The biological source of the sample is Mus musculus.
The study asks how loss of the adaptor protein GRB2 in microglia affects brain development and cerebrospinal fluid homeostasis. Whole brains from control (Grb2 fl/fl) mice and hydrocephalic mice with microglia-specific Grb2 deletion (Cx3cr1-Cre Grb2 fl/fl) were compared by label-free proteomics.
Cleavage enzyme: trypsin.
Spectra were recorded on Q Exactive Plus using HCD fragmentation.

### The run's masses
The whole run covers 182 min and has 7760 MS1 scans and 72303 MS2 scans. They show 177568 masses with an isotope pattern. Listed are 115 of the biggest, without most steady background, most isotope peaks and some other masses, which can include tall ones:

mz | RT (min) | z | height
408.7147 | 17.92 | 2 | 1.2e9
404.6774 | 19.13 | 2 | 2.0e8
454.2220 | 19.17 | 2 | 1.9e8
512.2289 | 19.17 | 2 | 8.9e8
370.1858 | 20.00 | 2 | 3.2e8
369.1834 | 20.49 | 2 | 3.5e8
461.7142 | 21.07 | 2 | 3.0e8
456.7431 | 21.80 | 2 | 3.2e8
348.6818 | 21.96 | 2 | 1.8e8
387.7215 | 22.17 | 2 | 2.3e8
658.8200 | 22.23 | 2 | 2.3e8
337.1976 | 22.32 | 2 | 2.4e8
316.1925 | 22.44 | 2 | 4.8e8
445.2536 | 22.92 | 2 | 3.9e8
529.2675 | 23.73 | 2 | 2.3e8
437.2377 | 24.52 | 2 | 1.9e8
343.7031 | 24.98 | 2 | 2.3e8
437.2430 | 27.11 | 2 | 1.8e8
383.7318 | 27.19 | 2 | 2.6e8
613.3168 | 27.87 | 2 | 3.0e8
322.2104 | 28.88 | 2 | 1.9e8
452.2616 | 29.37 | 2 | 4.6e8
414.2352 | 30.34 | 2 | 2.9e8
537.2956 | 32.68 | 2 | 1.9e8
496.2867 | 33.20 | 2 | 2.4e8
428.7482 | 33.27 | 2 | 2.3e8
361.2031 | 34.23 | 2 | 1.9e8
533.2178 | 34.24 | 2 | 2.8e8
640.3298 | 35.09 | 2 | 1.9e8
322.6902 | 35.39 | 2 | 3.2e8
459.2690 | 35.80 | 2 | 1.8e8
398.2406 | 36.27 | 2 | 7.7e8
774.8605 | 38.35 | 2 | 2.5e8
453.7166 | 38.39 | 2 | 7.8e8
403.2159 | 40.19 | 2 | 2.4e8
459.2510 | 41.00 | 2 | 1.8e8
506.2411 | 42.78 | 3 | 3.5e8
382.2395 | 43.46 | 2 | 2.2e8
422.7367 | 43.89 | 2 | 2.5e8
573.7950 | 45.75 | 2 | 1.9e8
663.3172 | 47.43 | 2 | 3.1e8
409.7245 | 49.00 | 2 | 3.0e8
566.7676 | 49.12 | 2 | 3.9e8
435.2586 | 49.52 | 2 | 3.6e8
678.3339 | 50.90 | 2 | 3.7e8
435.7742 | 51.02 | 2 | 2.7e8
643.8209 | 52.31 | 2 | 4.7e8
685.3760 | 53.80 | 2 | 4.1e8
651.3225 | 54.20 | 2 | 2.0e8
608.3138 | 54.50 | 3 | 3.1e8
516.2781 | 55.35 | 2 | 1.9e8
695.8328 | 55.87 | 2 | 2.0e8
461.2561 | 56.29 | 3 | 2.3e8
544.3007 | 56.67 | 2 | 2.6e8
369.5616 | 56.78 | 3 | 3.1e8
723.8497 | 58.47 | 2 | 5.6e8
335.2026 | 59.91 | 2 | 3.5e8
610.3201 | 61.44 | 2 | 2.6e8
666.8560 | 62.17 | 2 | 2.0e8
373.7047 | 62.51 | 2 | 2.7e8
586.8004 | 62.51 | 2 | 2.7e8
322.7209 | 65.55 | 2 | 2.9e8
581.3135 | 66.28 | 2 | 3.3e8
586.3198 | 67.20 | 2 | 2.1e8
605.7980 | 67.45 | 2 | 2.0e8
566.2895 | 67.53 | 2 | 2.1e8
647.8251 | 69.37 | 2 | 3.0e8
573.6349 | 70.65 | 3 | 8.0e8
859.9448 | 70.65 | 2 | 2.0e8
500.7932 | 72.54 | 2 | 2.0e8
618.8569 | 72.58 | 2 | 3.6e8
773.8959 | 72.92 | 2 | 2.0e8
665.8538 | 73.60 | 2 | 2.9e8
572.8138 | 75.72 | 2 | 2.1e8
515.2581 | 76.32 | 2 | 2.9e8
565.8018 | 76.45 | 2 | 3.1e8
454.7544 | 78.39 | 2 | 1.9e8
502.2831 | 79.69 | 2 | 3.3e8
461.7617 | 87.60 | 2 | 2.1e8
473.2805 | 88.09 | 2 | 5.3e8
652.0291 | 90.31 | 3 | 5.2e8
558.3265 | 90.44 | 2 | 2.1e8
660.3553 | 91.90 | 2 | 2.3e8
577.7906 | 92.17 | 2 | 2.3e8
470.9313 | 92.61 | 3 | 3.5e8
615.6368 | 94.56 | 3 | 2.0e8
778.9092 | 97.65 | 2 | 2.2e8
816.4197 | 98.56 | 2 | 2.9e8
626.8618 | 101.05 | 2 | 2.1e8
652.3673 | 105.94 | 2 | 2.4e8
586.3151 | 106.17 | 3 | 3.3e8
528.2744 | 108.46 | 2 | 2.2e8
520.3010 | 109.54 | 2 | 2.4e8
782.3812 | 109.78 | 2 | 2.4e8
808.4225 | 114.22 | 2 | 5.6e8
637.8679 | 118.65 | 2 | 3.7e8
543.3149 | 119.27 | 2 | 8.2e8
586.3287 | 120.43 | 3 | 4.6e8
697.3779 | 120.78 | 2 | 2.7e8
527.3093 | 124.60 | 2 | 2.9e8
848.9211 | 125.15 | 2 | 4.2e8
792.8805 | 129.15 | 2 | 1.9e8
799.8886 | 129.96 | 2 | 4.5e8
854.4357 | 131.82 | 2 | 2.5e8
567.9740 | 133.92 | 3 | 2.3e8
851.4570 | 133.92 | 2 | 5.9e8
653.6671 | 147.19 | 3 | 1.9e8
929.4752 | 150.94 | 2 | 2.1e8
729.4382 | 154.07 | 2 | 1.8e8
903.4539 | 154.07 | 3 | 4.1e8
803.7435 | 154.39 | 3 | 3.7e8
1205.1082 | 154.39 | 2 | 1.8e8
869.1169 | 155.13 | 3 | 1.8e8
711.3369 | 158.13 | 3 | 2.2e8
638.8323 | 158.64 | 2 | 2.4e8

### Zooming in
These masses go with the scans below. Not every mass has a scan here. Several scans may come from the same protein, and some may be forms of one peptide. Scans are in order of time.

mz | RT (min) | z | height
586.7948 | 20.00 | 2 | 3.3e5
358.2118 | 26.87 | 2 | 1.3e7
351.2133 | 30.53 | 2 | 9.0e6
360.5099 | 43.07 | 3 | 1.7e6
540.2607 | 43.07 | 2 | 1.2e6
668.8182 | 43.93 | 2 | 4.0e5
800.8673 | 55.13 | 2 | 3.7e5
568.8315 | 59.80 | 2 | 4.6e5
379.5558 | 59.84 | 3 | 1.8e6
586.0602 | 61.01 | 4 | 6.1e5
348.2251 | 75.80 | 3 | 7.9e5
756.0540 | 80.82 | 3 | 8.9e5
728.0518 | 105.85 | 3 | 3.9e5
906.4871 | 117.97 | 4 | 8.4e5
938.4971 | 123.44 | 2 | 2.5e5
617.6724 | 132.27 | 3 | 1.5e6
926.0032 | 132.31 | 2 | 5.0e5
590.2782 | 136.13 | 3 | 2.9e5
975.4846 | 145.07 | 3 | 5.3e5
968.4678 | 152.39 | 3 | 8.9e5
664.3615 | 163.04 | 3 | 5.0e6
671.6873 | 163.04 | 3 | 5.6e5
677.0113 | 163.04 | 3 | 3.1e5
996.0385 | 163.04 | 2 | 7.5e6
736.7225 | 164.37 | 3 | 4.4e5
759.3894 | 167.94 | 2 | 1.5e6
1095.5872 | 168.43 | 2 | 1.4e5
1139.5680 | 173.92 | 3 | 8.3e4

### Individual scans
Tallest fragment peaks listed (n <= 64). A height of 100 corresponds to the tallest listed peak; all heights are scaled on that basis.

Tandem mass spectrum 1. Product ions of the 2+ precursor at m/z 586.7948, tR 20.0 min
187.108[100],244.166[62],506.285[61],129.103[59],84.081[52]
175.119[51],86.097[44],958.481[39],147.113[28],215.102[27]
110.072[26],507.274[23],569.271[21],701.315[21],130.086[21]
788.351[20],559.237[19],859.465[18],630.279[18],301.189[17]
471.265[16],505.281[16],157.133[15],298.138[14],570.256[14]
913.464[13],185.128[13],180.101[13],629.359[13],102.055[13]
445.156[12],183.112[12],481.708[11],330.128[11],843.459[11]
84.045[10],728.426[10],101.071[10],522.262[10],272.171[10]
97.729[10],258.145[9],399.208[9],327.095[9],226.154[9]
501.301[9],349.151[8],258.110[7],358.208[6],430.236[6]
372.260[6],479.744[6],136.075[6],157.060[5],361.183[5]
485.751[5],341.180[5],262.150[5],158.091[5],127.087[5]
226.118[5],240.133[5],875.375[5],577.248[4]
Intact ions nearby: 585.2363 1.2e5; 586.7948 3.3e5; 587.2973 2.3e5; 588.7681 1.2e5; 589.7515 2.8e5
Assignments: 147.113 = y1 +K; 244.166 = y2 +P; 372.260 = y3 +K; 501.301 = y4 +E; 629.359 = y5 +Q; 728.426 = y6 +V; 843.459 = y7 +D; 958.481 = y8 +D; 479.744 = y8 2+; 215.102 = b2 +DV; 330.128 = b3 +D; 445.156 = b4 +D; 129.103 = y1-H2O; 130.086 = y1-NH3; 226.154 = y2-H2O; 187.108 = a2; 84.045 = E-H2O immonium; 84.081 = K-NH3 immonium; 101.071 = Q immonium; 102.055 = E immonium
Interpretation: DVDDVQEKPK
Conf.: secure

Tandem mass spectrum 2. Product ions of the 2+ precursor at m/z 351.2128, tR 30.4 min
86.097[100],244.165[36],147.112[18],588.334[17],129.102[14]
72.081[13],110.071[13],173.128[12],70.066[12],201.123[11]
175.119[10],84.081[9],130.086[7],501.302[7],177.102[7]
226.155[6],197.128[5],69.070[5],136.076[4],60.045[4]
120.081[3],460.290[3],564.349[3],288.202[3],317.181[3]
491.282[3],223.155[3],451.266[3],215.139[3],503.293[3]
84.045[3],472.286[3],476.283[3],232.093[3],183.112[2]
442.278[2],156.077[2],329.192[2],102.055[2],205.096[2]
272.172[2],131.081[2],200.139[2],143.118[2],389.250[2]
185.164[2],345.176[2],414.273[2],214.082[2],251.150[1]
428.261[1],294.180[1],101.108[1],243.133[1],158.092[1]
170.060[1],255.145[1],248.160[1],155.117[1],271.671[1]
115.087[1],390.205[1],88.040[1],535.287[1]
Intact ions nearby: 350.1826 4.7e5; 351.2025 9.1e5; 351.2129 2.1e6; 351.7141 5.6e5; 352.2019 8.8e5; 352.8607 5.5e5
Assignments: 147.112 = y1 +K; 248.160 = y2 +T; 501.302 = y5 +GPV; 201.123 = b2 +SL; 129.102 = y1-H2O; 130.086 = y1-NH3; 183.112 = b2-H2O; 60.045 = a1; 173.128 = a2; 197.128 = PV internal; 70.066 = P immonium; 72.081 = V immonium; 84.081 = K-NH3 immonium; 86.097 = L/I immonium; 101.108 = K immonium
Interpretation: SLGPVTK
Conf.: favoured

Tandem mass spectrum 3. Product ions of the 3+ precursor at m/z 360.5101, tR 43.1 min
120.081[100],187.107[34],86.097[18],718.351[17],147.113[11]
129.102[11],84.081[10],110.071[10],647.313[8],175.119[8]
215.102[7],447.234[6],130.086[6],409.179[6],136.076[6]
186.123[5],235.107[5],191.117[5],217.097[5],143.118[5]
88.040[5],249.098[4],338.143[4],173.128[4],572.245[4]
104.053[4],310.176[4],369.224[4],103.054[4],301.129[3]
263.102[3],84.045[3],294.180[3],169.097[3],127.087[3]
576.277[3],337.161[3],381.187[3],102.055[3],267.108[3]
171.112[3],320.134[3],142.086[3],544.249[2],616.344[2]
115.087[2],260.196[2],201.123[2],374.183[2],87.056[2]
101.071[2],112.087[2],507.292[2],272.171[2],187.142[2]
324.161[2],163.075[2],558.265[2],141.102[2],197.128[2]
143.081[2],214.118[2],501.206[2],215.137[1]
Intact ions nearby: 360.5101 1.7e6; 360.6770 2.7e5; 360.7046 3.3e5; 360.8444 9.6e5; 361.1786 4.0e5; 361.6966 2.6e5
Assignments: 147.113 = y1 +K; 310.176 = y2 +Y; 447.234 = y3 +H; 576.277 = y4 +E; 647.313 = y5 +A; 324.161 = y5 2+; 718.351 = y6 +A; 263.102 = b2 +FD; 129.102 = y1-H2O; 130.086 = y1-NH3; 558.265 = y4-H2O; 235.107 = a2; 115.087 = AA-CO internal; 143.081 = AA internal; 143.118 = VA-CO internal; 171.112 = VA internal; 187.107 = DV-CO internal; 215.102 = DV internal; 249.098 = EH-H2O internal; 267.108 = EH internal; 301.129 = HY internal; 320.134 = AEH-H2O internal; 338.143 = AEH internal; 409.179 = AAEH internal; 501.206 = AEHY internal; 84.045 = E-H2O immonium; 84.081 = K-NH3 immonium; 88.040 = D immonium; 102.055 = E immonium; 110.071 = H immonium; 120.081 = F immonium; 136.076 = Y immonium
Interpretation: FDVAAEHYK
Conf.: secure

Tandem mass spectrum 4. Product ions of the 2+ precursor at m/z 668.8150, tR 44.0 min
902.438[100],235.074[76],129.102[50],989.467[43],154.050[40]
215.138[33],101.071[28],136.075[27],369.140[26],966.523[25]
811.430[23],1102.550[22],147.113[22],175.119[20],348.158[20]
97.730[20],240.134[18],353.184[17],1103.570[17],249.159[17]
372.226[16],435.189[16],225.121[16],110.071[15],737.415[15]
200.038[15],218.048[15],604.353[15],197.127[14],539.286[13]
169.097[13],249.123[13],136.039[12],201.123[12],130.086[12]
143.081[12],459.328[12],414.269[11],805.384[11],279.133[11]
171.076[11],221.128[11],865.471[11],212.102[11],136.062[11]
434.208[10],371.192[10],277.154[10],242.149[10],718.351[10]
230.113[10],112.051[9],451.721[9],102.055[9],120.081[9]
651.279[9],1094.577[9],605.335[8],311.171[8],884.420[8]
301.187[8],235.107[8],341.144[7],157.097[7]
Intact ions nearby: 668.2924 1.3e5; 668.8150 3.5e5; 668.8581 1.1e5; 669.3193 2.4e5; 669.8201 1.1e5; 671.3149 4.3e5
Assignments: 147.113 = y1 +K; 414.269 = y4 +GPI; 718.351 = y7 +GSC[+57.0215]; 805.384 = y8 +S; 902.438 = y9 +P; 451.721 = y9 2+; 989.467 = y10 +S; 1102.550 = y11 +L; 235.074 = b2 +SM[+15.9949]; 348.158 = b3 +L; 435.189 = b4 +S; 129.102 = y1-H2O; 130.086 = y1-NH3; 884.420 = y9-H2O; 171.076 = b2-CH4SO; 371.192 = b4-CH4SO
Interpretation: SM[+15.9949]LSPSGSC[+57.0215]GPIK
Conf.: secure

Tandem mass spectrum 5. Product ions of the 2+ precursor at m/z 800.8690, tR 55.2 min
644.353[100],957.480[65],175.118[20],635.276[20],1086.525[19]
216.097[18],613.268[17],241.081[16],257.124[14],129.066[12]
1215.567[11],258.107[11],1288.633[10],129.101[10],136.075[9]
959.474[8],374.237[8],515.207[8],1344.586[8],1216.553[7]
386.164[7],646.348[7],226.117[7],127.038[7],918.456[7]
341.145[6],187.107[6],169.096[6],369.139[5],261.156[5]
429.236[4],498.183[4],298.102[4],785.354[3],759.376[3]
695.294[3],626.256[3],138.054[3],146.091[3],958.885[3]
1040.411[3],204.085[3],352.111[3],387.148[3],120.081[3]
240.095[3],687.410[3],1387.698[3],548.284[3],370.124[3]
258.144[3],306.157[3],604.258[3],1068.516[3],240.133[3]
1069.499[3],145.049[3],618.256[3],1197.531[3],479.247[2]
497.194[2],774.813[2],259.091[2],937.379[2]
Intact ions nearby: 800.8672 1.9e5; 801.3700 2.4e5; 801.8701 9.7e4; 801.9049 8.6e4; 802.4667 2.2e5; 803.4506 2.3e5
Assignments: 175.118 = y1 +R; 306.157 = y2 +M; 644.353 = y5 +PQL; 759.376 = y6 +D; 957.480 = y8 +PT; 479.247 = y8 2+; 1086.525 = y9 +E; 1215.567 = y10 +E; 1344.586 = y11 +E; 129.066 = b2 +GA; 257.124 = b3 +Q; 386.164 = b4 +E; 515.207 = b5 +E; 1068.516 = y9-H2O; 1069.499 = y9-NH3; 240.095 = b3-NH3; 369.139 = b4-NH3; 497.194 = b5-H2O; 498.183 = b5-NH3; 226.117 = PQ internal; 241.081 = EE-H2O internal; 258.107 = QE internal; 259.091 = EE internal; 341.145 = DPQ internal; 387.148 = QEE internal
Interpretation: GAQEEEPTDPQLMR
Conf.: secure

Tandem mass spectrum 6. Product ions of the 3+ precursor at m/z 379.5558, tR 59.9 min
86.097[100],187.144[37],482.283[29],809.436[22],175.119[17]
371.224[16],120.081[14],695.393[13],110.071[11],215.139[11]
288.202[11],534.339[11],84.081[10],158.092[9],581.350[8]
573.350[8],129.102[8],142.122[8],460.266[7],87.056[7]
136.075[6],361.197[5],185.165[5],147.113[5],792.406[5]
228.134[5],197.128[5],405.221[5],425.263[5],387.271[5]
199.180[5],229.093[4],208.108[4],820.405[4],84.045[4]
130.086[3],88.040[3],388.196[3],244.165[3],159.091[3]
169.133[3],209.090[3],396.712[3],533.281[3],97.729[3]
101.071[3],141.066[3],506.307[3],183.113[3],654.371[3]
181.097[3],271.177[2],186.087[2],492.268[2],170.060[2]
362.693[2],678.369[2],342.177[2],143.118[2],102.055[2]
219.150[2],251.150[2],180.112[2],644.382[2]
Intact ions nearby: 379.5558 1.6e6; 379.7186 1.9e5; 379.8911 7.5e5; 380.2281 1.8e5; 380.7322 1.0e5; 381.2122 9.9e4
Assignments: 175.119 = y1 +R; 288.202 = y2 +L; 425.263 = y3 +H; 482.283 = y4 +G; 581.350 = y5 +V; 695.393 = y6 +N; 809.436 = y7 +N; 405.221 = y7 2+; 215.139 = b2 +IT; 158.092 = y1-NH3; 271.177 = y2-NH3; 678.369 = y6-NH3; 792.406 = y7-NH3; 396.712 = y7-NH3 2+; 197.128 = b2-H2O; 187.144 = a2; 228.134 = LN internal; 229.093 = NN internal; 251.150 = HL internal; 342.177 = LNN internal; 86.097 = L/I immonium; 87.056 = N immonium; 110.071 = H immonium
Interpretation: ITLNNVGHLR
Conf.: secure

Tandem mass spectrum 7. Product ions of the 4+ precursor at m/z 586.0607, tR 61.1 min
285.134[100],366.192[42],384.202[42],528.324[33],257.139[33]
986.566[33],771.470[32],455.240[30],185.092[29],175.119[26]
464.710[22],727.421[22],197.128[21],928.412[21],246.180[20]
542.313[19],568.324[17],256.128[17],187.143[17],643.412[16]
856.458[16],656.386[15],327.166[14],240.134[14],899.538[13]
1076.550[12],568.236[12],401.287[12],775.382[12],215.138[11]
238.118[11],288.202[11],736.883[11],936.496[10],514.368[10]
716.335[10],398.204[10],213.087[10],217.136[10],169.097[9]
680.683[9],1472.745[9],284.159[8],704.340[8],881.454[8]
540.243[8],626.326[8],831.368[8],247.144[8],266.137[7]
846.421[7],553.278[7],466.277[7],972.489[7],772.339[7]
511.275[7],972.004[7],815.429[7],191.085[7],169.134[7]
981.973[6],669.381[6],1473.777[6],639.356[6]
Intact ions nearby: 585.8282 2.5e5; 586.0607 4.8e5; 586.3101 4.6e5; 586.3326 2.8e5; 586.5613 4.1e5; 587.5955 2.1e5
Assignments: 528.324 = y5; 656.386 = y6 +Q; 727.421 = y7 +A; 856.458 = y8 +E; 1076.550 = y10 +GY; 1472.745 = y14; 736.883 = y14 2+; 936.496 = y18 2+; 972.004 = y19 2+ +A; 680.683 = y20 3+ +P; 215.138 = b2 +LT; 639.356 = y6-NH3; 197.128 = b2-H2O; 284.159 = b3-H2O; 187.143 = a2; 238.118 = SPA-H2O internal; 240.134 = PAA internal; 256.128 = SPA internal; 327.166 = SPAA internal
Interpretation: LTSPAAAEKPDLAGYEAQGARPK
Conf.: probable

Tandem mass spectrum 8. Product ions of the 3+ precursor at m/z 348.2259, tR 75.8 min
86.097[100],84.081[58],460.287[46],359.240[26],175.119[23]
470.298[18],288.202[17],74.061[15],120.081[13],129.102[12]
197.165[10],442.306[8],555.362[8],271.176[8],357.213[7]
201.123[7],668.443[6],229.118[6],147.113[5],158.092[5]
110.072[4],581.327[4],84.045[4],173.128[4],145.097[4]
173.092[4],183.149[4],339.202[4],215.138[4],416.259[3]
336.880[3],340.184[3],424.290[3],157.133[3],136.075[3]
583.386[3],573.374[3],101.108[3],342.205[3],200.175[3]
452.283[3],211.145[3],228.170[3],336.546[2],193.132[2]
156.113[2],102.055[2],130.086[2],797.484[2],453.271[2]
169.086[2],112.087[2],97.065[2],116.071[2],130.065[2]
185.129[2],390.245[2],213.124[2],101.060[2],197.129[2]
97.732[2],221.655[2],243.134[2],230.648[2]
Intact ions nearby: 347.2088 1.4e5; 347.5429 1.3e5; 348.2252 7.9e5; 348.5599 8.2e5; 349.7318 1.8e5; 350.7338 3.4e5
Assignments: 175.119 = y1 +R; 288.202 = y2 +L; 359.240 = y3 +A; 460.287 = y4 +T; 230.648 = y4 2+; 573.374 = y5 +L; 228.170 = b2 +KV; 357.213 = b3 +E; 470.298 = b4 +I; 583.386 = b5 +L; 158.092 = y1-NH3; 271.176 = y2-NH3; 555.362 = y5-H2O; 668.443 = y6-H2O; 797.484 = y7-H2O; 211.145 = b2-NH3; 339.202 = b3-H2O; 340.184 = b3-NH3; 452.283 = b4-H2O; 453.271 = b4-NH3; 101.108 = a1; 200.175 = a2; 145.097 = TA-CO internal; 157.133 = AL-CO internal; 173.092 = TA internal; 185.129 = AL internal; 197.129 = LT-H2O internal; 201.123 = VE-CO internal; 215.138 = LT internal; 229.118 = VE internal; 243.134 = EI internal; 74.061 = T immonium; 84.045 = E-H2O immonium; 84.081 = K-NH3 immonium; 86.097 = L/I immonium; 102.055 = E immonium; 112.087 = R-NH3 immonium
Interpretation: KVEILTALR
Conf.: secure

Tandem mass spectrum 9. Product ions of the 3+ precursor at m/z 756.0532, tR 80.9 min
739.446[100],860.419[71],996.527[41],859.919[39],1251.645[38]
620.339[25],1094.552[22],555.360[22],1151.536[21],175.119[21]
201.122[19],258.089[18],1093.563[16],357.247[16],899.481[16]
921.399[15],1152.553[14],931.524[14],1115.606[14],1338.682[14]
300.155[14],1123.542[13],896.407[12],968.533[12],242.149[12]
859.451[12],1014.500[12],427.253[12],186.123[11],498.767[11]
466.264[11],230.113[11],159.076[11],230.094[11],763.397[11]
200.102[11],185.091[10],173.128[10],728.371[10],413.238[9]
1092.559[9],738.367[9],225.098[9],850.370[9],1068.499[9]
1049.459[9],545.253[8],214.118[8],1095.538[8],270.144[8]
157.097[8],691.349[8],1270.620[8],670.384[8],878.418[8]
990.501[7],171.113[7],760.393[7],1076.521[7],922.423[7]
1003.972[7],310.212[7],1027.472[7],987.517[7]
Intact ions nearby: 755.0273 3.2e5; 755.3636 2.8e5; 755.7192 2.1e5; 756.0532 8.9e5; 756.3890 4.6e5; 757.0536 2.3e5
Assignments: 175.119 = y1 +R; 555.360 = y5; 739.446 = y7 +PS; 899.481 = y8 +C[+57.0215]; 996.527 = y9 +P; 498.767 = y9 2+; 1251.645 = y12 +PAS; 1338.682 = y13 +S; 738.367 = y14 2+ +H; 159.076 = b2 +SA; 1014.500 = b10; 157.097 = SP-CO internal; 185.091 = SP internal; 200.102 = AQ internal; 225.098 = HS internal; 230.094 = PC[+57.0215]-CO internal; 242.149 = GAL internal; 258.089 = PC[+57.0215] internal; 466.264 = PSPAL internal
Interpretation: SAQGALYVHSPASPC[+57.0215]PSPALVR isolated at M+1
Conf.: probable

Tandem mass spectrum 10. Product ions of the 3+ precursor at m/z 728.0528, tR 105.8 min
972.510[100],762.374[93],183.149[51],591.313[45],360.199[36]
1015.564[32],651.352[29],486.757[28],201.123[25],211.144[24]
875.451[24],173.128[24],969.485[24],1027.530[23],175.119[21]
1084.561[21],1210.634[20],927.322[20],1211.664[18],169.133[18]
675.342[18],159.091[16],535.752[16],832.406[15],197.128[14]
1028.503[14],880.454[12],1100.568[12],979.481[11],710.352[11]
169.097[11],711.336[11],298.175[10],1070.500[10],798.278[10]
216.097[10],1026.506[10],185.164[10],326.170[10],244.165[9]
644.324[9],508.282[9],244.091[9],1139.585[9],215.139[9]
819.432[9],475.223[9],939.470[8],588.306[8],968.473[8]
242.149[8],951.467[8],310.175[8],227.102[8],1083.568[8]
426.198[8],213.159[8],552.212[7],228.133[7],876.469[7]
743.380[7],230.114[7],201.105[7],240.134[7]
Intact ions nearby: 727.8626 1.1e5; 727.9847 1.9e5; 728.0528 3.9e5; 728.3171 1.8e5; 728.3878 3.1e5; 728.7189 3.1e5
Assignments: 175.119 = y1 +R; 360.199 = y3 +GQ; 475.223 = y4 +D; 588.306 = y5 +L; 675.342 = y6 +S; 762.374 = y7 +S; 875.451 = y8 +I; 972.510 = y9 +P; 486.757 = y9 2+; 1100.568 = y11 +GA; 201.123 = b2 +LS; 644.324 = b6; 969.485 = b9 +PLD; 1139.585 = b11 +LG; 1210.634 = b12 +A; 1026.506 = y10-NH3; 240.134 = b3-H2O; 951.467 = b9-H2O; 173.128 = a2; 169.097 = AP internal; 183.149 = PL-CO internal; 211.144 = PL internal; 227.102 = EP internal; 242.149 = LGA internal; 298.175 = PIS internal; 326.170 = PLD internal
Interpretation: LSGEKEPLDLGAPISSLDGQR
Conf.: secure

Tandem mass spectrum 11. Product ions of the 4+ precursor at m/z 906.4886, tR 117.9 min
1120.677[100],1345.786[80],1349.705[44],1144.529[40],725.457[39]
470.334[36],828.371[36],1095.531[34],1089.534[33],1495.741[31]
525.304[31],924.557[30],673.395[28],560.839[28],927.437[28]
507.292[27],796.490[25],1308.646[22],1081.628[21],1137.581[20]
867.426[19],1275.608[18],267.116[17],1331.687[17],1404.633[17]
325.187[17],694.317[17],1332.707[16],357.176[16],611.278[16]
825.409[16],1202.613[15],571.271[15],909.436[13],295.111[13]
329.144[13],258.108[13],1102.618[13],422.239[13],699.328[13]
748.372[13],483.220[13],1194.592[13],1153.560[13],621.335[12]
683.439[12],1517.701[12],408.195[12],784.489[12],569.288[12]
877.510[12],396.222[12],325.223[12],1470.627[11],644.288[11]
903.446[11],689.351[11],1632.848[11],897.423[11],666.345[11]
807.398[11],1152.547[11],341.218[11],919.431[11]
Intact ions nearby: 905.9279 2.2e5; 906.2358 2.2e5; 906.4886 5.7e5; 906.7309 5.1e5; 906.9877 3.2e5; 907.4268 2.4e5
Assignments: 470.334 = y4; 725.457 = y7 +PAS; 796.490 = y8 +A; 924.557 = y9 +Q; 1120.677 = y11 +PV; 560.839 = y11 2+; 1345.786 = y13 +PQ; 673.395 = y13 2+; 525.304 = b5; 1349.705 = b12; 1632.848 = b15 +PSV; 507.292 = b5-H2O; 1331.687 = b12-H2O; 666.345 = b12-H2O 2+; 325.187 = VPQ internal; 325.223 = KPV internal; 329.144 = AEQ internal; 357.176 = QEV internal; 396.222 = PVQA internal; 422.239 = PVPQ internal; 483.220 = PQEQ internal; 571.271 = PSVSAE internal; 611.278 = PQEQQ internal; 621.335 = PQPVQA internal
Interpretation: EAKPVPQEQQTLPSVSAEQEVPQPVQAPASLLPK isolated at M+2
Conf.: probable

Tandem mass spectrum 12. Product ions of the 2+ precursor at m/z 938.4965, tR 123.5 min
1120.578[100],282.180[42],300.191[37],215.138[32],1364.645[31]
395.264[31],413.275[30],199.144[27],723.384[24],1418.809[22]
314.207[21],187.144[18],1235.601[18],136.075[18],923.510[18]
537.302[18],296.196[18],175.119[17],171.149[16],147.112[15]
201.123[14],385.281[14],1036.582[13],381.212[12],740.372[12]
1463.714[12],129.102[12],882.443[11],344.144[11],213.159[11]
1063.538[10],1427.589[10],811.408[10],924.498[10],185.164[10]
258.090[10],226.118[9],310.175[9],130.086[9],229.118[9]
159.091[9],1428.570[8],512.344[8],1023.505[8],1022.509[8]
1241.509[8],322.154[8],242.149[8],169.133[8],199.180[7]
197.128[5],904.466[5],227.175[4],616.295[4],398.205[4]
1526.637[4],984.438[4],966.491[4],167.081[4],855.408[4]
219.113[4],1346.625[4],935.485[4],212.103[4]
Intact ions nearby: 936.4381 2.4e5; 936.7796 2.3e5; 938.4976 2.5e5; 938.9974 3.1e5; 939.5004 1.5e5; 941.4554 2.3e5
Assignments: 147.112 = y1 +K; 310.175 = y2 +Y; 381.212 = y3 +A; 537.302 = y5 +GV; 723.384 = y6 +W; 1120.578 = y11; 1235.601 = y12 +D; 1364.645 = y13 +E; 1463.714 = y14 +V; 199.144 = b2 +VV; 300.191 = b3 +T; 413.275 = b4 +L; 512.344 = b5 +V; 129.102 = y1-H2O; 130.086 = y1-NH3; 1346.625 = y13-H2O; 282.180 = b3-H2O; 395.264 = b4-H2O; 171.149 = a2; 385.281 = a4; 185.164 = LV-CO internal; 187.144 = TL-CO internal; 197.128 = TL-H2O internal; 201.123 = VT internal; 212.103 = PGG internal; 213.159 = LV internal; 215.138 = TL internal; 229.118 = VE internal; 296.196 = VTL-H2O internal; 314.207 = VTL internal; 344.144 = VED internal; 398.205 = PGGSV internal; 136.075 = Y immonium; 159.091 = W immonium
Interpretation: VVTLVEDPGGSVWGVAYK
Conf.: secure

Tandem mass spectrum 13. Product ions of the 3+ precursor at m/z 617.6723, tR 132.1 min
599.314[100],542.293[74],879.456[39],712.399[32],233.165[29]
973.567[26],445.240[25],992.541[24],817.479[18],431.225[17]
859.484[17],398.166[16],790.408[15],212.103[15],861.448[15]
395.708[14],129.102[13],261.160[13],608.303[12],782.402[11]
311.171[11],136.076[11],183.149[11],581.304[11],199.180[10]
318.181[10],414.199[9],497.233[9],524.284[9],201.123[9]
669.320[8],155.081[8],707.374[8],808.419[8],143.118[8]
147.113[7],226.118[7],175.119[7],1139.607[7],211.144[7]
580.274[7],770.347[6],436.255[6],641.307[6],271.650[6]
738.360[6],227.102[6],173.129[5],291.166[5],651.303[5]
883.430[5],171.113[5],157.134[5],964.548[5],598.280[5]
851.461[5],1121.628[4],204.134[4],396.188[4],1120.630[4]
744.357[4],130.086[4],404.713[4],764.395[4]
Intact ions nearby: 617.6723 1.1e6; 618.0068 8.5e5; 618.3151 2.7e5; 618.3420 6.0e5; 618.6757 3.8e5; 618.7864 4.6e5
Assignments: 147.113 = y1 +K; 204.134 = y2 +G; 291.166 = y3 +S; 445.240 = y5 +PG; 542.293 = y6 +P; 271.650 = y6 2+; 599.314 = y7 +G; 712.399 = y8 +L; 211.144 = b2 +PL; 436.255 = b4 +PQ; 608.303 = b6 +GD; 707.374 = b7 +V; 808.419 = b8 +T; 879.456 = b9 +A; 992.541 = b10 +L; 1139.607 = b11 +F; 129.102 = y1-H2O; 130.086 = y1-NH3; 524.284 = y6-H2O; 581.304 = y7-H2O; 790.408 = b8-H2O; 861.448 = b9-H2O; 183.149 = a2; 851.461 = a9; 964.548 = a10; 143.118 = LG-CO internal; 155.081 = GP internal; 171.113 = LG internal; 173.129 = VT-CO internal; 201.123 = VT internal; 226.118 = PQ internal; 233.165 = LF-CO internal; 261.160 = LF internal; 318.181 = FLG internal; 396.188 = PPGSG internal; 398.166 = PQGD internal; 497.233 = PQGDV internal; 598.280 = PQGDVT internal
Interpretation: PLPQGDVTALFLGPPGSGK
Conf.: secure

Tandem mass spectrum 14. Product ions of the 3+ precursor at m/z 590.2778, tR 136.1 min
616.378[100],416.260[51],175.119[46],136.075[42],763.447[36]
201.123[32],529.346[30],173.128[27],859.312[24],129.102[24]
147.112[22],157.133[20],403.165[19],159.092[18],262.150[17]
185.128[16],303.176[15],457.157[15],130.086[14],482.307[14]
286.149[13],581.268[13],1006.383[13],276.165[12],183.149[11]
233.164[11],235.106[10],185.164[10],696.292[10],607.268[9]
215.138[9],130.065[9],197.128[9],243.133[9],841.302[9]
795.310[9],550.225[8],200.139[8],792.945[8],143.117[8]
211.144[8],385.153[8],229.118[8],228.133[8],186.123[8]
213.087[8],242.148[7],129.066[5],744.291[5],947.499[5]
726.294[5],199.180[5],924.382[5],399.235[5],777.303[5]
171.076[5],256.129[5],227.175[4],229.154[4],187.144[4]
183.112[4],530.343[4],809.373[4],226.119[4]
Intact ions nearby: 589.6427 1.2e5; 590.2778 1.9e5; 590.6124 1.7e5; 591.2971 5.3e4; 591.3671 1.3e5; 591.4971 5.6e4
Assignments: 175.119 = y1 +R; 303.176 = y2 +Q; 416.260 = y3 +I; 529.346 = y4 +L; 616.378 = y5 +S; 763.447 = y6 +F; 256.129 = b3 +GPT; 403.165 = b4 +M[+15.9949]; 744.291 = b7 +PDE; 859.312 = b8 +D; 1006.383 = b9 +F; 286.149 = y2-NH3; 399.235 = y3-NH3; 385.153 = b4-H2O; 795.310 = b8-CH4SO; 841.302 = b8-H2O; 228.133 = a3; 173.128 = SL-CO internal; 183.112 = SL-H2O internal; 199.180 = LI-CO internal; 201.123 = SL internal; 213.087 = PD internal; 227.175 = LI internal; 235.106 = FS internal; 242.148 = IQ internal; 457.157 = PDED internal
Interpretation: GPTM[+15.9949]PDEDFFSLIQR
Conf.: secure

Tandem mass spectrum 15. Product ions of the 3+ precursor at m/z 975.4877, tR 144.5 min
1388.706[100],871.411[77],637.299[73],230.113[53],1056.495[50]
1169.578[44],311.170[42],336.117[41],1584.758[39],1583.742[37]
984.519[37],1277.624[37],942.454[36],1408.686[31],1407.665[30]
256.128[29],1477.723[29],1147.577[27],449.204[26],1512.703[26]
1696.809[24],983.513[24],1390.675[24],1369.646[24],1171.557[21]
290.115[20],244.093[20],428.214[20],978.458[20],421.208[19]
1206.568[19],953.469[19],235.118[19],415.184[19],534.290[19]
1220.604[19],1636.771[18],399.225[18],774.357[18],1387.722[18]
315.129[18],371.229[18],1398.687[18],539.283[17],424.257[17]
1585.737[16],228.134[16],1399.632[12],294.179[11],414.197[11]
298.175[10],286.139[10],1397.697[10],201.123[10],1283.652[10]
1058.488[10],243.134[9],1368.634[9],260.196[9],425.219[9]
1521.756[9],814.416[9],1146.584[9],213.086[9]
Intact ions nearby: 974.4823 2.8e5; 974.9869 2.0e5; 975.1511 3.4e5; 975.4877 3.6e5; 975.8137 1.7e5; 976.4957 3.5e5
Assignments: 294.179 = y2 +FK; 425.219 = y3 +M; 637.299 = y5 +PD; 774.357 = y6 +H; 871.411 = y7 +P; 942.454 = y8 +A; 1056.495 = y9 +N; 1169.578 = y10 +L; 1397.697 = y12 +DI; 1512.703 = y13 +D; 1583.742 = y14 +A; 1696.809 = y15 +L; 256.128 = b3-H2O; 298.175 = TPV internal; 311.170 = PVN internal; 399.225 = TTPV internal; 415.184 = LADD internal; 424.257 = PVNI internal; 428.214 = QLAD internal; 539.283 = PVNID internal; 1584.758 = y14 isotope
Interpretation: ATTPVNIDSQAQLADDILNAPHPDMFK isolated at M+2
Conf.: probable

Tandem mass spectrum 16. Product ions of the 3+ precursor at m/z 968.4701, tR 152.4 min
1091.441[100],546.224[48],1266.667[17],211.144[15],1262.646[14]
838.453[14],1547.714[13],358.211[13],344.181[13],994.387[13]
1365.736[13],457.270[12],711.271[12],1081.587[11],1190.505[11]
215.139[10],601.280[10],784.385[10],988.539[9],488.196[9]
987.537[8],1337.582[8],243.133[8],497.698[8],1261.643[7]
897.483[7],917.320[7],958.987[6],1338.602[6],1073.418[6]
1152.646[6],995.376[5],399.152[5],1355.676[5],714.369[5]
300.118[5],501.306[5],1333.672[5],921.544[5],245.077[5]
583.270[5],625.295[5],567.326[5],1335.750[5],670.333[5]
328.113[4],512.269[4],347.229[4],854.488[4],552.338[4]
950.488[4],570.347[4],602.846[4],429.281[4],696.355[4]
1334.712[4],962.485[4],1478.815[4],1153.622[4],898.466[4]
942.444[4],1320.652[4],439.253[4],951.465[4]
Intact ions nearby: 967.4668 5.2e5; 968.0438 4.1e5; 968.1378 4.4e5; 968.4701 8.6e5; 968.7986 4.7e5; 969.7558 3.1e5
Assignments: 711.271 = y6; 994.387 = y9 +PAD; 497.698 = y9 2+; 1091.441 = y10 +P; 546.224 = y10 2+; 1190.505 = y11 +V; 1337.582 = y12 +F; 1547.714 = y14 +PL; 245.077 = b2 +DE; 488.196 = b5 +TAA; 601.280 = b6 +L; 714.369 = b7 +L; 1355.676 = b15; 1320.652 = y27-H2O 2+; 328.113 = b3-H2O; 399.152 = b4-H2O; 583.270 = b6-H2O; 696.355 = b7-H2O; 211.144 = PL internal; 358.211 = PLF internal
Interpretation: DETAALLNSAGLGAAPLFVPPADC[+57.0215]SSSDR isolated at M+1
Conf.: probable

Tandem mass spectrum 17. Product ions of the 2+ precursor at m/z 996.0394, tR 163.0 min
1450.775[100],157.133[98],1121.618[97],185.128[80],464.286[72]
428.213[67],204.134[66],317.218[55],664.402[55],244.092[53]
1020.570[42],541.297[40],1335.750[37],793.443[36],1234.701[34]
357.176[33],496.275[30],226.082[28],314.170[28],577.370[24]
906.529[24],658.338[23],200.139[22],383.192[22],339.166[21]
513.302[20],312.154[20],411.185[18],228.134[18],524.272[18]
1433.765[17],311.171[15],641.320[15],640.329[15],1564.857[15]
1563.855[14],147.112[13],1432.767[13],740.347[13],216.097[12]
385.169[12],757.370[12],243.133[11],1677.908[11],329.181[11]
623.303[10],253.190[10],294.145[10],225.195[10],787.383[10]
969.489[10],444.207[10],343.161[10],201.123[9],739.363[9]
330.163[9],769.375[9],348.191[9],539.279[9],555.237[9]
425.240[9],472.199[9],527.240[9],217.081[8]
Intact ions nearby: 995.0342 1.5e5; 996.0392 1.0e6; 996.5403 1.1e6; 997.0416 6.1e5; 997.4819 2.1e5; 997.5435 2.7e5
Assignments: 147.112 = y1 +K; 204.134 = y2 +G; 317.218 = y3 +L; 464.286 = y4 +F; 577.370 = y5 +L; 664.402 = y6 +S; 793.443 = y7 +E; 906.529 = y8 +L; 1020.570 = y9 +N; 1121.618 = y10 +T; 1234.701 = y11 +L; 1335.750 = y12 +T; 1450.775 = y13 +D; 1563.855 = y14 +I; 1677.908 = y15 +N; 185.128 = b2 +AI; 314.170 = b3 +E; 428.213 = b4 +N; 541.297 = b5 +I; 757.370 = b7 +DT; 1432.767 = y13-H2O; 411.185 = b4-NH3; 524.272 = b5-NH3; 739.363 = b7-H2O; 740.347 = b7-NH3; 157.133 = a2; 513.302 = a5; 200.139 = NI-CO internal; 201.123 = SL internal; 216.097 = TN internal; 217.081 = DT internal; 226.082 = EN-H2O internal; 228.134 = NI internal; 243.133 = IE internal; 244.092 = EN internal; 311.171 = LTN-H2O internal; 312.154 = IDT-H2O internal; 329.181 = LTN internal; 330.163 = IDT internal; 339.166 = IEN-H2O internal; 343.161 = NID internal; 348.191 = SLF internal; 357.176 = IEN internal; 444.207 = NIDT internal; 472.199 = ENID internal; 1433.765 = y13-H2O isotope; 1564.857 = y14 isotope
Interpretation: AIENIDTLTNLESLFLGK
Conf.: secure

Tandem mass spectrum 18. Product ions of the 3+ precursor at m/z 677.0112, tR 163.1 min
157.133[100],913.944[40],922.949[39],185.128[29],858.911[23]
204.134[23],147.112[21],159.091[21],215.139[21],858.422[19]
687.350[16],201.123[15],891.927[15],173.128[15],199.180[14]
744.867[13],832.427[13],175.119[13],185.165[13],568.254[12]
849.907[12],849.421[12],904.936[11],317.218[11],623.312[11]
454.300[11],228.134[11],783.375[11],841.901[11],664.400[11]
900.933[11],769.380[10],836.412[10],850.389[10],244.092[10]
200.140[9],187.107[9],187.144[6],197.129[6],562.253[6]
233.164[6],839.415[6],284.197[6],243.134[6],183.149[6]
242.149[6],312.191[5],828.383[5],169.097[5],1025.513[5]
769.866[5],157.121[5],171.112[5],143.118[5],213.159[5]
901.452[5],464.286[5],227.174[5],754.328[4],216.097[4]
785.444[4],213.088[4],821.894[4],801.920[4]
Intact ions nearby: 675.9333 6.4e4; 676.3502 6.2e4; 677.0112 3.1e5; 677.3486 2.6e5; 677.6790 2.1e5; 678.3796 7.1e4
Relative to scan 17, the neutral mass is about 37.95 Da heavier. Shared peaks include scan 17's b2, y1, y2, y3, y4 and y6.
Assignments: 147.112 = y1 +K; 204.134 = y2 +G; 317.218 = y3 +L; 464.286 = y4 +F; 664.400 = y6 +SL; 687.350 = y12 2+; 744.867 = y13 2+ +D; 858.422 = y15 2+ +NI; 922.949 = y16 2+ +E; 185.128 = b2 +AI; 187.107 = y2-NH3; 849.421 = y15-H2O 2+; 849.907 = y15-NH3 2+; 913.944 = y16-H2O 2+; 157.133 = a2; 143.118 = LG-CO internal; 171.112 = LG internal; 173.128 = SL-CO internal; 187.144 = TL-CO internal; 197.129 = TL-H2O internal; 200.140 = NI-CO internal; 201.123 = SL internal; 215.139 = TL internal; 216.097 = TN internal; 228.134 = NI internal; 243.134 = IE internal; 244.092 = EN internal
Interpretation: AIENIDTLTNLESLFLGK + a calcium ion in place of two protons (+37.947 Da) (site open)
Conf.: probable

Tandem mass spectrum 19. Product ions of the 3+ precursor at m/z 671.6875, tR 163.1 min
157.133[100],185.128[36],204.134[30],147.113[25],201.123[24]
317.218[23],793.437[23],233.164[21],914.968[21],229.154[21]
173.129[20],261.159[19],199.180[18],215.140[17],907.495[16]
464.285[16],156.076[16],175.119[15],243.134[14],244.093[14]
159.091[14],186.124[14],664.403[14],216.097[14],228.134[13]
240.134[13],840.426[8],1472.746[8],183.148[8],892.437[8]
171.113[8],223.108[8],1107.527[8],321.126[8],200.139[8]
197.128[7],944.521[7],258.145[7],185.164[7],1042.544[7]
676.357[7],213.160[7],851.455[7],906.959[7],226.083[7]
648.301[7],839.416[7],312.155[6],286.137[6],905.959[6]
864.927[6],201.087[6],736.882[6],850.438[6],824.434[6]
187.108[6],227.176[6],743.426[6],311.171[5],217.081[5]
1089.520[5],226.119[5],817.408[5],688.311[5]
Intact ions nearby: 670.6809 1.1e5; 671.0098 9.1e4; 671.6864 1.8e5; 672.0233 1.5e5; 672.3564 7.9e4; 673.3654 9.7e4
Assignments: no ion series assigned
Interpretation: unknown

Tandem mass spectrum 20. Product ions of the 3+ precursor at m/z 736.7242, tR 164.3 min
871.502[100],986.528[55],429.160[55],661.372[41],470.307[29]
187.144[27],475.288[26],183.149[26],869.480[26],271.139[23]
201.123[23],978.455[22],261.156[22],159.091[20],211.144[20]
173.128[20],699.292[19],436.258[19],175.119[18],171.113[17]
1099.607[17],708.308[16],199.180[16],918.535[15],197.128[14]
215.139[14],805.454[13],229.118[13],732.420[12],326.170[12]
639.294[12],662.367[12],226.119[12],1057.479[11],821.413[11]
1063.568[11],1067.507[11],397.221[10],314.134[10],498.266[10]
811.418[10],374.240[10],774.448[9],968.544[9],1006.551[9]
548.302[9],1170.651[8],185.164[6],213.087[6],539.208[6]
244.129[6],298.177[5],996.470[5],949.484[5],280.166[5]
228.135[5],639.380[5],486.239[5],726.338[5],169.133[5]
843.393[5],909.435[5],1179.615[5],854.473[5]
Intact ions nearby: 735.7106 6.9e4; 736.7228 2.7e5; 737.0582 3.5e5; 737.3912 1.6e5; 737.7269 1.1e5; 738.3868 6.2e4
Assignments: 261.156 = y2 +NK; 374.240 = y3 +L; 475.288 = y4 +T; 661.372 = y5 +W; 774.448 = y6 +L; 871.502 = y7 +P; 436.258 = y7 2+; 986.528 = y8 +D; 1099.607 = y9 +L; 271.139 = b3 +AAQ; 699.292 = b7; 909.435 = b9 +PL; 996.470 = b10 +S; 244.129 = y2-NH3; 854.473 = y7-NH3; 978.455 = b10-H2O; 280.166 = PLS-H2O internal; 298.177 = PLS internal; 314.134 = PTD internal; 326.170 = DPL internal; 397.221 = PLW internal; 429.160 = PTDD internal; 639.294 = PTDDPL internal; 159.091 = W immonium
Interpretation: AAQPTDDPLSLLDPLWTLNK
Conf.: secure

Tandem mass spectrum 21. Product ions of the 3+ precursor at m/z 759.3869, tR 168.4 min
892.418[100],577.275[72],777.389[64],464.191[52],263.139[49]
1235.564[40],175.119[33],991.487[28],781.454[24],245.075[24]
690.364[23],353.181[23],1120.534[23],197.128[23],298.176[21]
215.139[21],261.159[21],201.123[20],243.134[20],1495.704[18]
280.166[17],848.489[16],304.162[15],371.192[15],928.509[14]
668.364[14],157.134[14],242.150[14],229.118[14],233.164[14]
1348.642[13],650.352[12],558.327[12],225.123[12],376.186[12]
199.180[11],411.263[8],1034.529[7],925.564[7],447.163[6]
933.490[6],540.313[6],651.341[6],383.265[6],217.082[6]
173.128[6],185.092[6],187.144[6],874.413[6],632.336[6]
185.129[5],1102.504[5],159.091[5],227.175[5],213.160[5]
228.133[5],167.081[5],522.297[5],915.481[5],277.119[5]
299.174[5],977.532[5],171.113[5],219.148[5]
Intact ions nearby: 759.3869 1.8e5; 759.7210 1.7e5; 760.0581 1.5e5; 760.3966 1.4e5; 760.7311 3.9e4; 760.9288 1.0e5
Assignments: 175.119 = y1 +R; 304.162 = y2 +E; 464.191 = y3 +C[+57.0215]; 577.275 = y4 +L; 690.364 = y5 +L; 777.389 = y6 +S; 892.418 = y7 +D; 991.487 = y8 +V; 1120.534 = y9 +E; 1235.564 = y10 +D; 1348.642 = y11 +I; 1495.704 = y12 +F; 243.134 = b2 +EL; 371.192 = b3 +Q; 668.364 = b6 +PSI; 781.454 = b7 +I; 928.509 = b8 +F; 447.163 = y3-NH3; 874.413 = y7-H2O; 1102.504 = y9-H2O; 225.123 = b2-H2O; 353.181 = b3-H2O; 650.352 = b6-H2O; 651.341 = b6-NH3; 215.139 = a2; 167.081 = PS-H2O internal; 173.128 = SI-CO internal; 185.092 = PS internal; 199.180 = II-CO internal; 201.123 = SI internal; 217.082 = DE-CO internal; 227.175 = II internal; 229.118 = ID internal; 233.164 = IF-CO internal; 242.150 = LQ internal; 245.075 = DE internal; 261.159 = IF internal; 280.166 = PSI-H2O internal; 298.176 = PSI internal; 376.186 = FID internal; 411.263 = PSII internal; 558.327 = PSIIF internal
Interpretation: ELQPSIIFIDEVDSLLC[+57.0215]ER
Conf.: secure

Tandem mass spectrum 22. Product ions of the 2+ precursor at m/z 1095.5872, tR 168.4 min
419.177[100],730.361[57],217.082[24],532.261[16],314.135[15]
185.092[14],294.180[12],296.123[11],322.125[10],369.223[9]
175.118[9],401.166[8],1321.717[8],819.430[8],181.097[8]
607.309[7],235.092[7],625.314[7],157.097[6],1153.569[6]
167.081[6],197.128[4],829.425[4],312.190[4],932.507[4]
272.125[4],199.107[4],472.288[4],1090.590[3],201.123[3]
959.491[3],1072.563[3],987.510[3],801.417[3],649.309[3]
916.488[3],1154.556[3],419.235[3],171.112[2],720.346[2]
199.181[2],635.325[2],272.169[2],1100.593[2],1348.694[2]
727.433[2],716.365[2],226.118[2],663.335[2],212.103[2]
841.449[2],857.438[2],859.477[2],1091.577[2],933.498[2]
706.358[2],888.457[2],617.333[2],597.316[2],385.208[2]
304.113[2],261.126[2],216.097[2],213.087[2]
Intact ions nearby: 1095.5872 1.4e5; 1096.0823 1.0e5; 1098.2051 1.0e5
Assignments: 235.092 = y2 +ES; 322.125 = y3 +S; 419.177 = y4 +P; 532.261 = y5 +L; 730.361 = y7 +PT; 829.425 = y8 +V; 987.510 = y10 +AS; 1100.593 = y11 +L; 157.097 = b2 +GV; 272.125 = b3 +D; 385.208 = b4 +I; 649.309 = b6 +YT; 819.430 = b8 +GL; 932.507 = b9 +L; 1090.590 = b11 +SA; 217.082 = y2-H2O; 304.113 = y3-H2O; 401.166 = y4-H2O; 801.417 = b8-H2O; 1072.563 = b11-H2O; 167.081 = PS-H2O internal; 171.112 = GL internal; 181.097 = PT-H2O internal; 185.092 = PS internal; 197.128 = VP internal; 199.107 = PT internal; 201.123 = LS internal; 294.180 = PTL-H2O internal; 296.123 = PSE-H2O internal; 312.190 = PTL internal; 314.135 = PSE internal; 625.314 = PTLPSE internal
Interpretation: GVDIYTGLLSALASVPTLPSES
Conf.: probable

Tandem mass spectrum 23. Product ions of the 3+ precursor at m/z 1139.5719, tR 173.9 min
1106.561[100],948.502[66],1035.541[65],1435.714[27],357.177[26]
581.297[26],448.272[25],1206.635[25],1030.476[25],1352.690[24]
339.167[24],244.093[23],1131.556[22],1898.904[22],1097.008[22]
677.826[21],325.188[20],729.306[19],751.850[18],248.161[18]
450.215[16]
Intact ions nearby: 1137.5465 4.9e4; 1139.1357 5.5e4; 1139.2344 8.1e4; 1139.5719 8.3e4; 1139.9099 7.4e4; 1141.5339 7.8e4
Assignments: 248.161 = y2 +TK; 448.272 = y4 +SI; 948.502 = y9; 1035.541 = y10 +S; 1106.561 = y11 +A; 1352.690 = y13 +FV; 244.093 = b2 +EN; 357.177 = b3 +L; 1030.476 = b10; 1435.714 = y27-H2O 2+; 339.167 = b3-H2O; 581.297 = b6-NH3; 325.188 = PNL internal
Interpretation: ENLLGATESDPNLFVALYDFVASGDNTLSITK isolated at M+2
Conf.: probable

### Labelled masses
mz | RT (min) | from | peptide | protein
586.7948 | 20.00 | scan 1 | DVDDVQEKPK | Mocs2
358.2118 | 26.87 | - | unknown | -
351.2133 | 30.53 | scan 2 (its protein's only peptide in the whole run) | SLGPVTK (uncertain) | Rspry1, if the peptide is right (rests on one peptide)
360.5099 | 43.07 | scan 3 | FDVAAEHYK | Gpsm1
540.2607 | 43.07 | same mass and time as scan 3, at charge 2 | FDVAAEHYK | Gpsm1
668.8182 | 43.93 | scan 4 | SM[+15.9949]LSPSGSC[+57.0215]GPIK | Gtf2i
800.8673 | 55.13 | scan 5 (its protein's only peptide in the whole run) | GAQEEEPTDPQLMR | Pbx1 (rests on one peptide)
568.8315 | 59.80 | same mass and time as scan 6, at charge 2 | ITLNNVGHLR | Gpsm1
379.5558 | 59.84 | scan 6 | ITLNNVGHLR | Gpsm1
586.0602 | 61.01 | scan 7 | LTSPAAAEKPDLAGYEAQGARPK | Gpsm1
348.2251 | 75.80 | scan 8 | KVEILTALR | Lzic
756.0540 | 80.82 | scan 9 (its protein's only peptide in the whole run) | SAQGALYVHSPASPC[+57.0215]PSPALVR isolated at M+1 | Rasgrp1 (rests on one peptide)
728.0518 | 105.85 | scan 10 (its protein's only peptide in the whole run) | LSGEKEPLDLGAPISSLDGQR | Rgs12 (rests on one peptide)
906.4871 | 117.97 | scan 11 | EAKPVPQEQQTLPSVSAEQEVPQPVQAPASLLPK isolated at M+2 | Uncharacterized protein C1orf198 homolog (Q8C3W1)
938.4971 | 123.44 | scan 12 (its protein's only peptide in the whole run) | VVTLVEDPGGSVWGVAYK | Chac2 (rests on one peptide)
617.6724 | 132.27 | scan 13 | PLPQGDVTALFLGPPGSGK | Irgq
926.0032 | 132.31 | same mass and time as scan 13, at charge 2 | PLPQGDVTALFLGPPGSGK | Irgq
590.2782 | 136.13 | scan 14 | GPTM[+15.9949]PDEDFFSLIQR | Gpsm1
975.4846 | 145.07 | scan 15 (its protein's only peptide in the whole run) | ATTPVNIDSQAQLADDILNAPHPDMFK isolated at M+2 | Rgs12 (rests on one peptide)
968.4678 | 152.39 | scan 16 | DETAALLNSAGLGAAPLFVPPADC[+57.0215]SSSDR isolated at M+1 | Irgq
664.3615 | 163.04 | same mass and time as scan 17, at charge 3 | AIENIDTLTNLESLFLGK | Ppp1r7
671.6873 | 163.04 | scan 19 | unknown | -
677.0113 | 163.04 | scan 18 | AIENIDTLTNLESLFLGK + a calcium ion in place of two protons (+37.947 Da) (site open) | Ppp1r7
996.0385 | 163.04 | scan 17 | AIENIDTLTNLESLFLGK | Ppp1r7
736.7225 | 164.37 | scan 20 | AAQPTDDPLSLLDPLWTLNK | Ptpn23
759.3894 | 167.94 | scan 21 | ELQPSIIFIDEVDSLLC[+57.0215]ER | Spast
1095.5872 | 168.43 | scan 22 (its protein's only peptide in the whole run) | GVDIYTGLLSALASVPTLPSES | Acy1 (rests on one peptide)
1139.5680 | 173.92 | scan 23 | ENLLGATESDPNLFVALYDFVASGDNTLSITK isolated at M+2 | Abl2

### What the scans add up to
- Scans 3, 6, 7 and 14: 4 peptides of G-protein-signaling modulator 1 (Gpsm1, Q6IR34). These scans cover residues 262-270, 382-404, 576-585 and 623-637 of its 673 residues.
- Scans 10 and 15: 2 peptides of Regulator of G-protein signaling 12 (Rgs12, Q8CGE9). These scans cover residues 778-804 and 1078-1098 of its 1381 residues.
- Scans 13 and 16: 2 peptides of Immunity-related GTPase family Q protein (Irgq, Q8VIM9). These scans cover residues 2-20 and 129-157 of its 583 residues.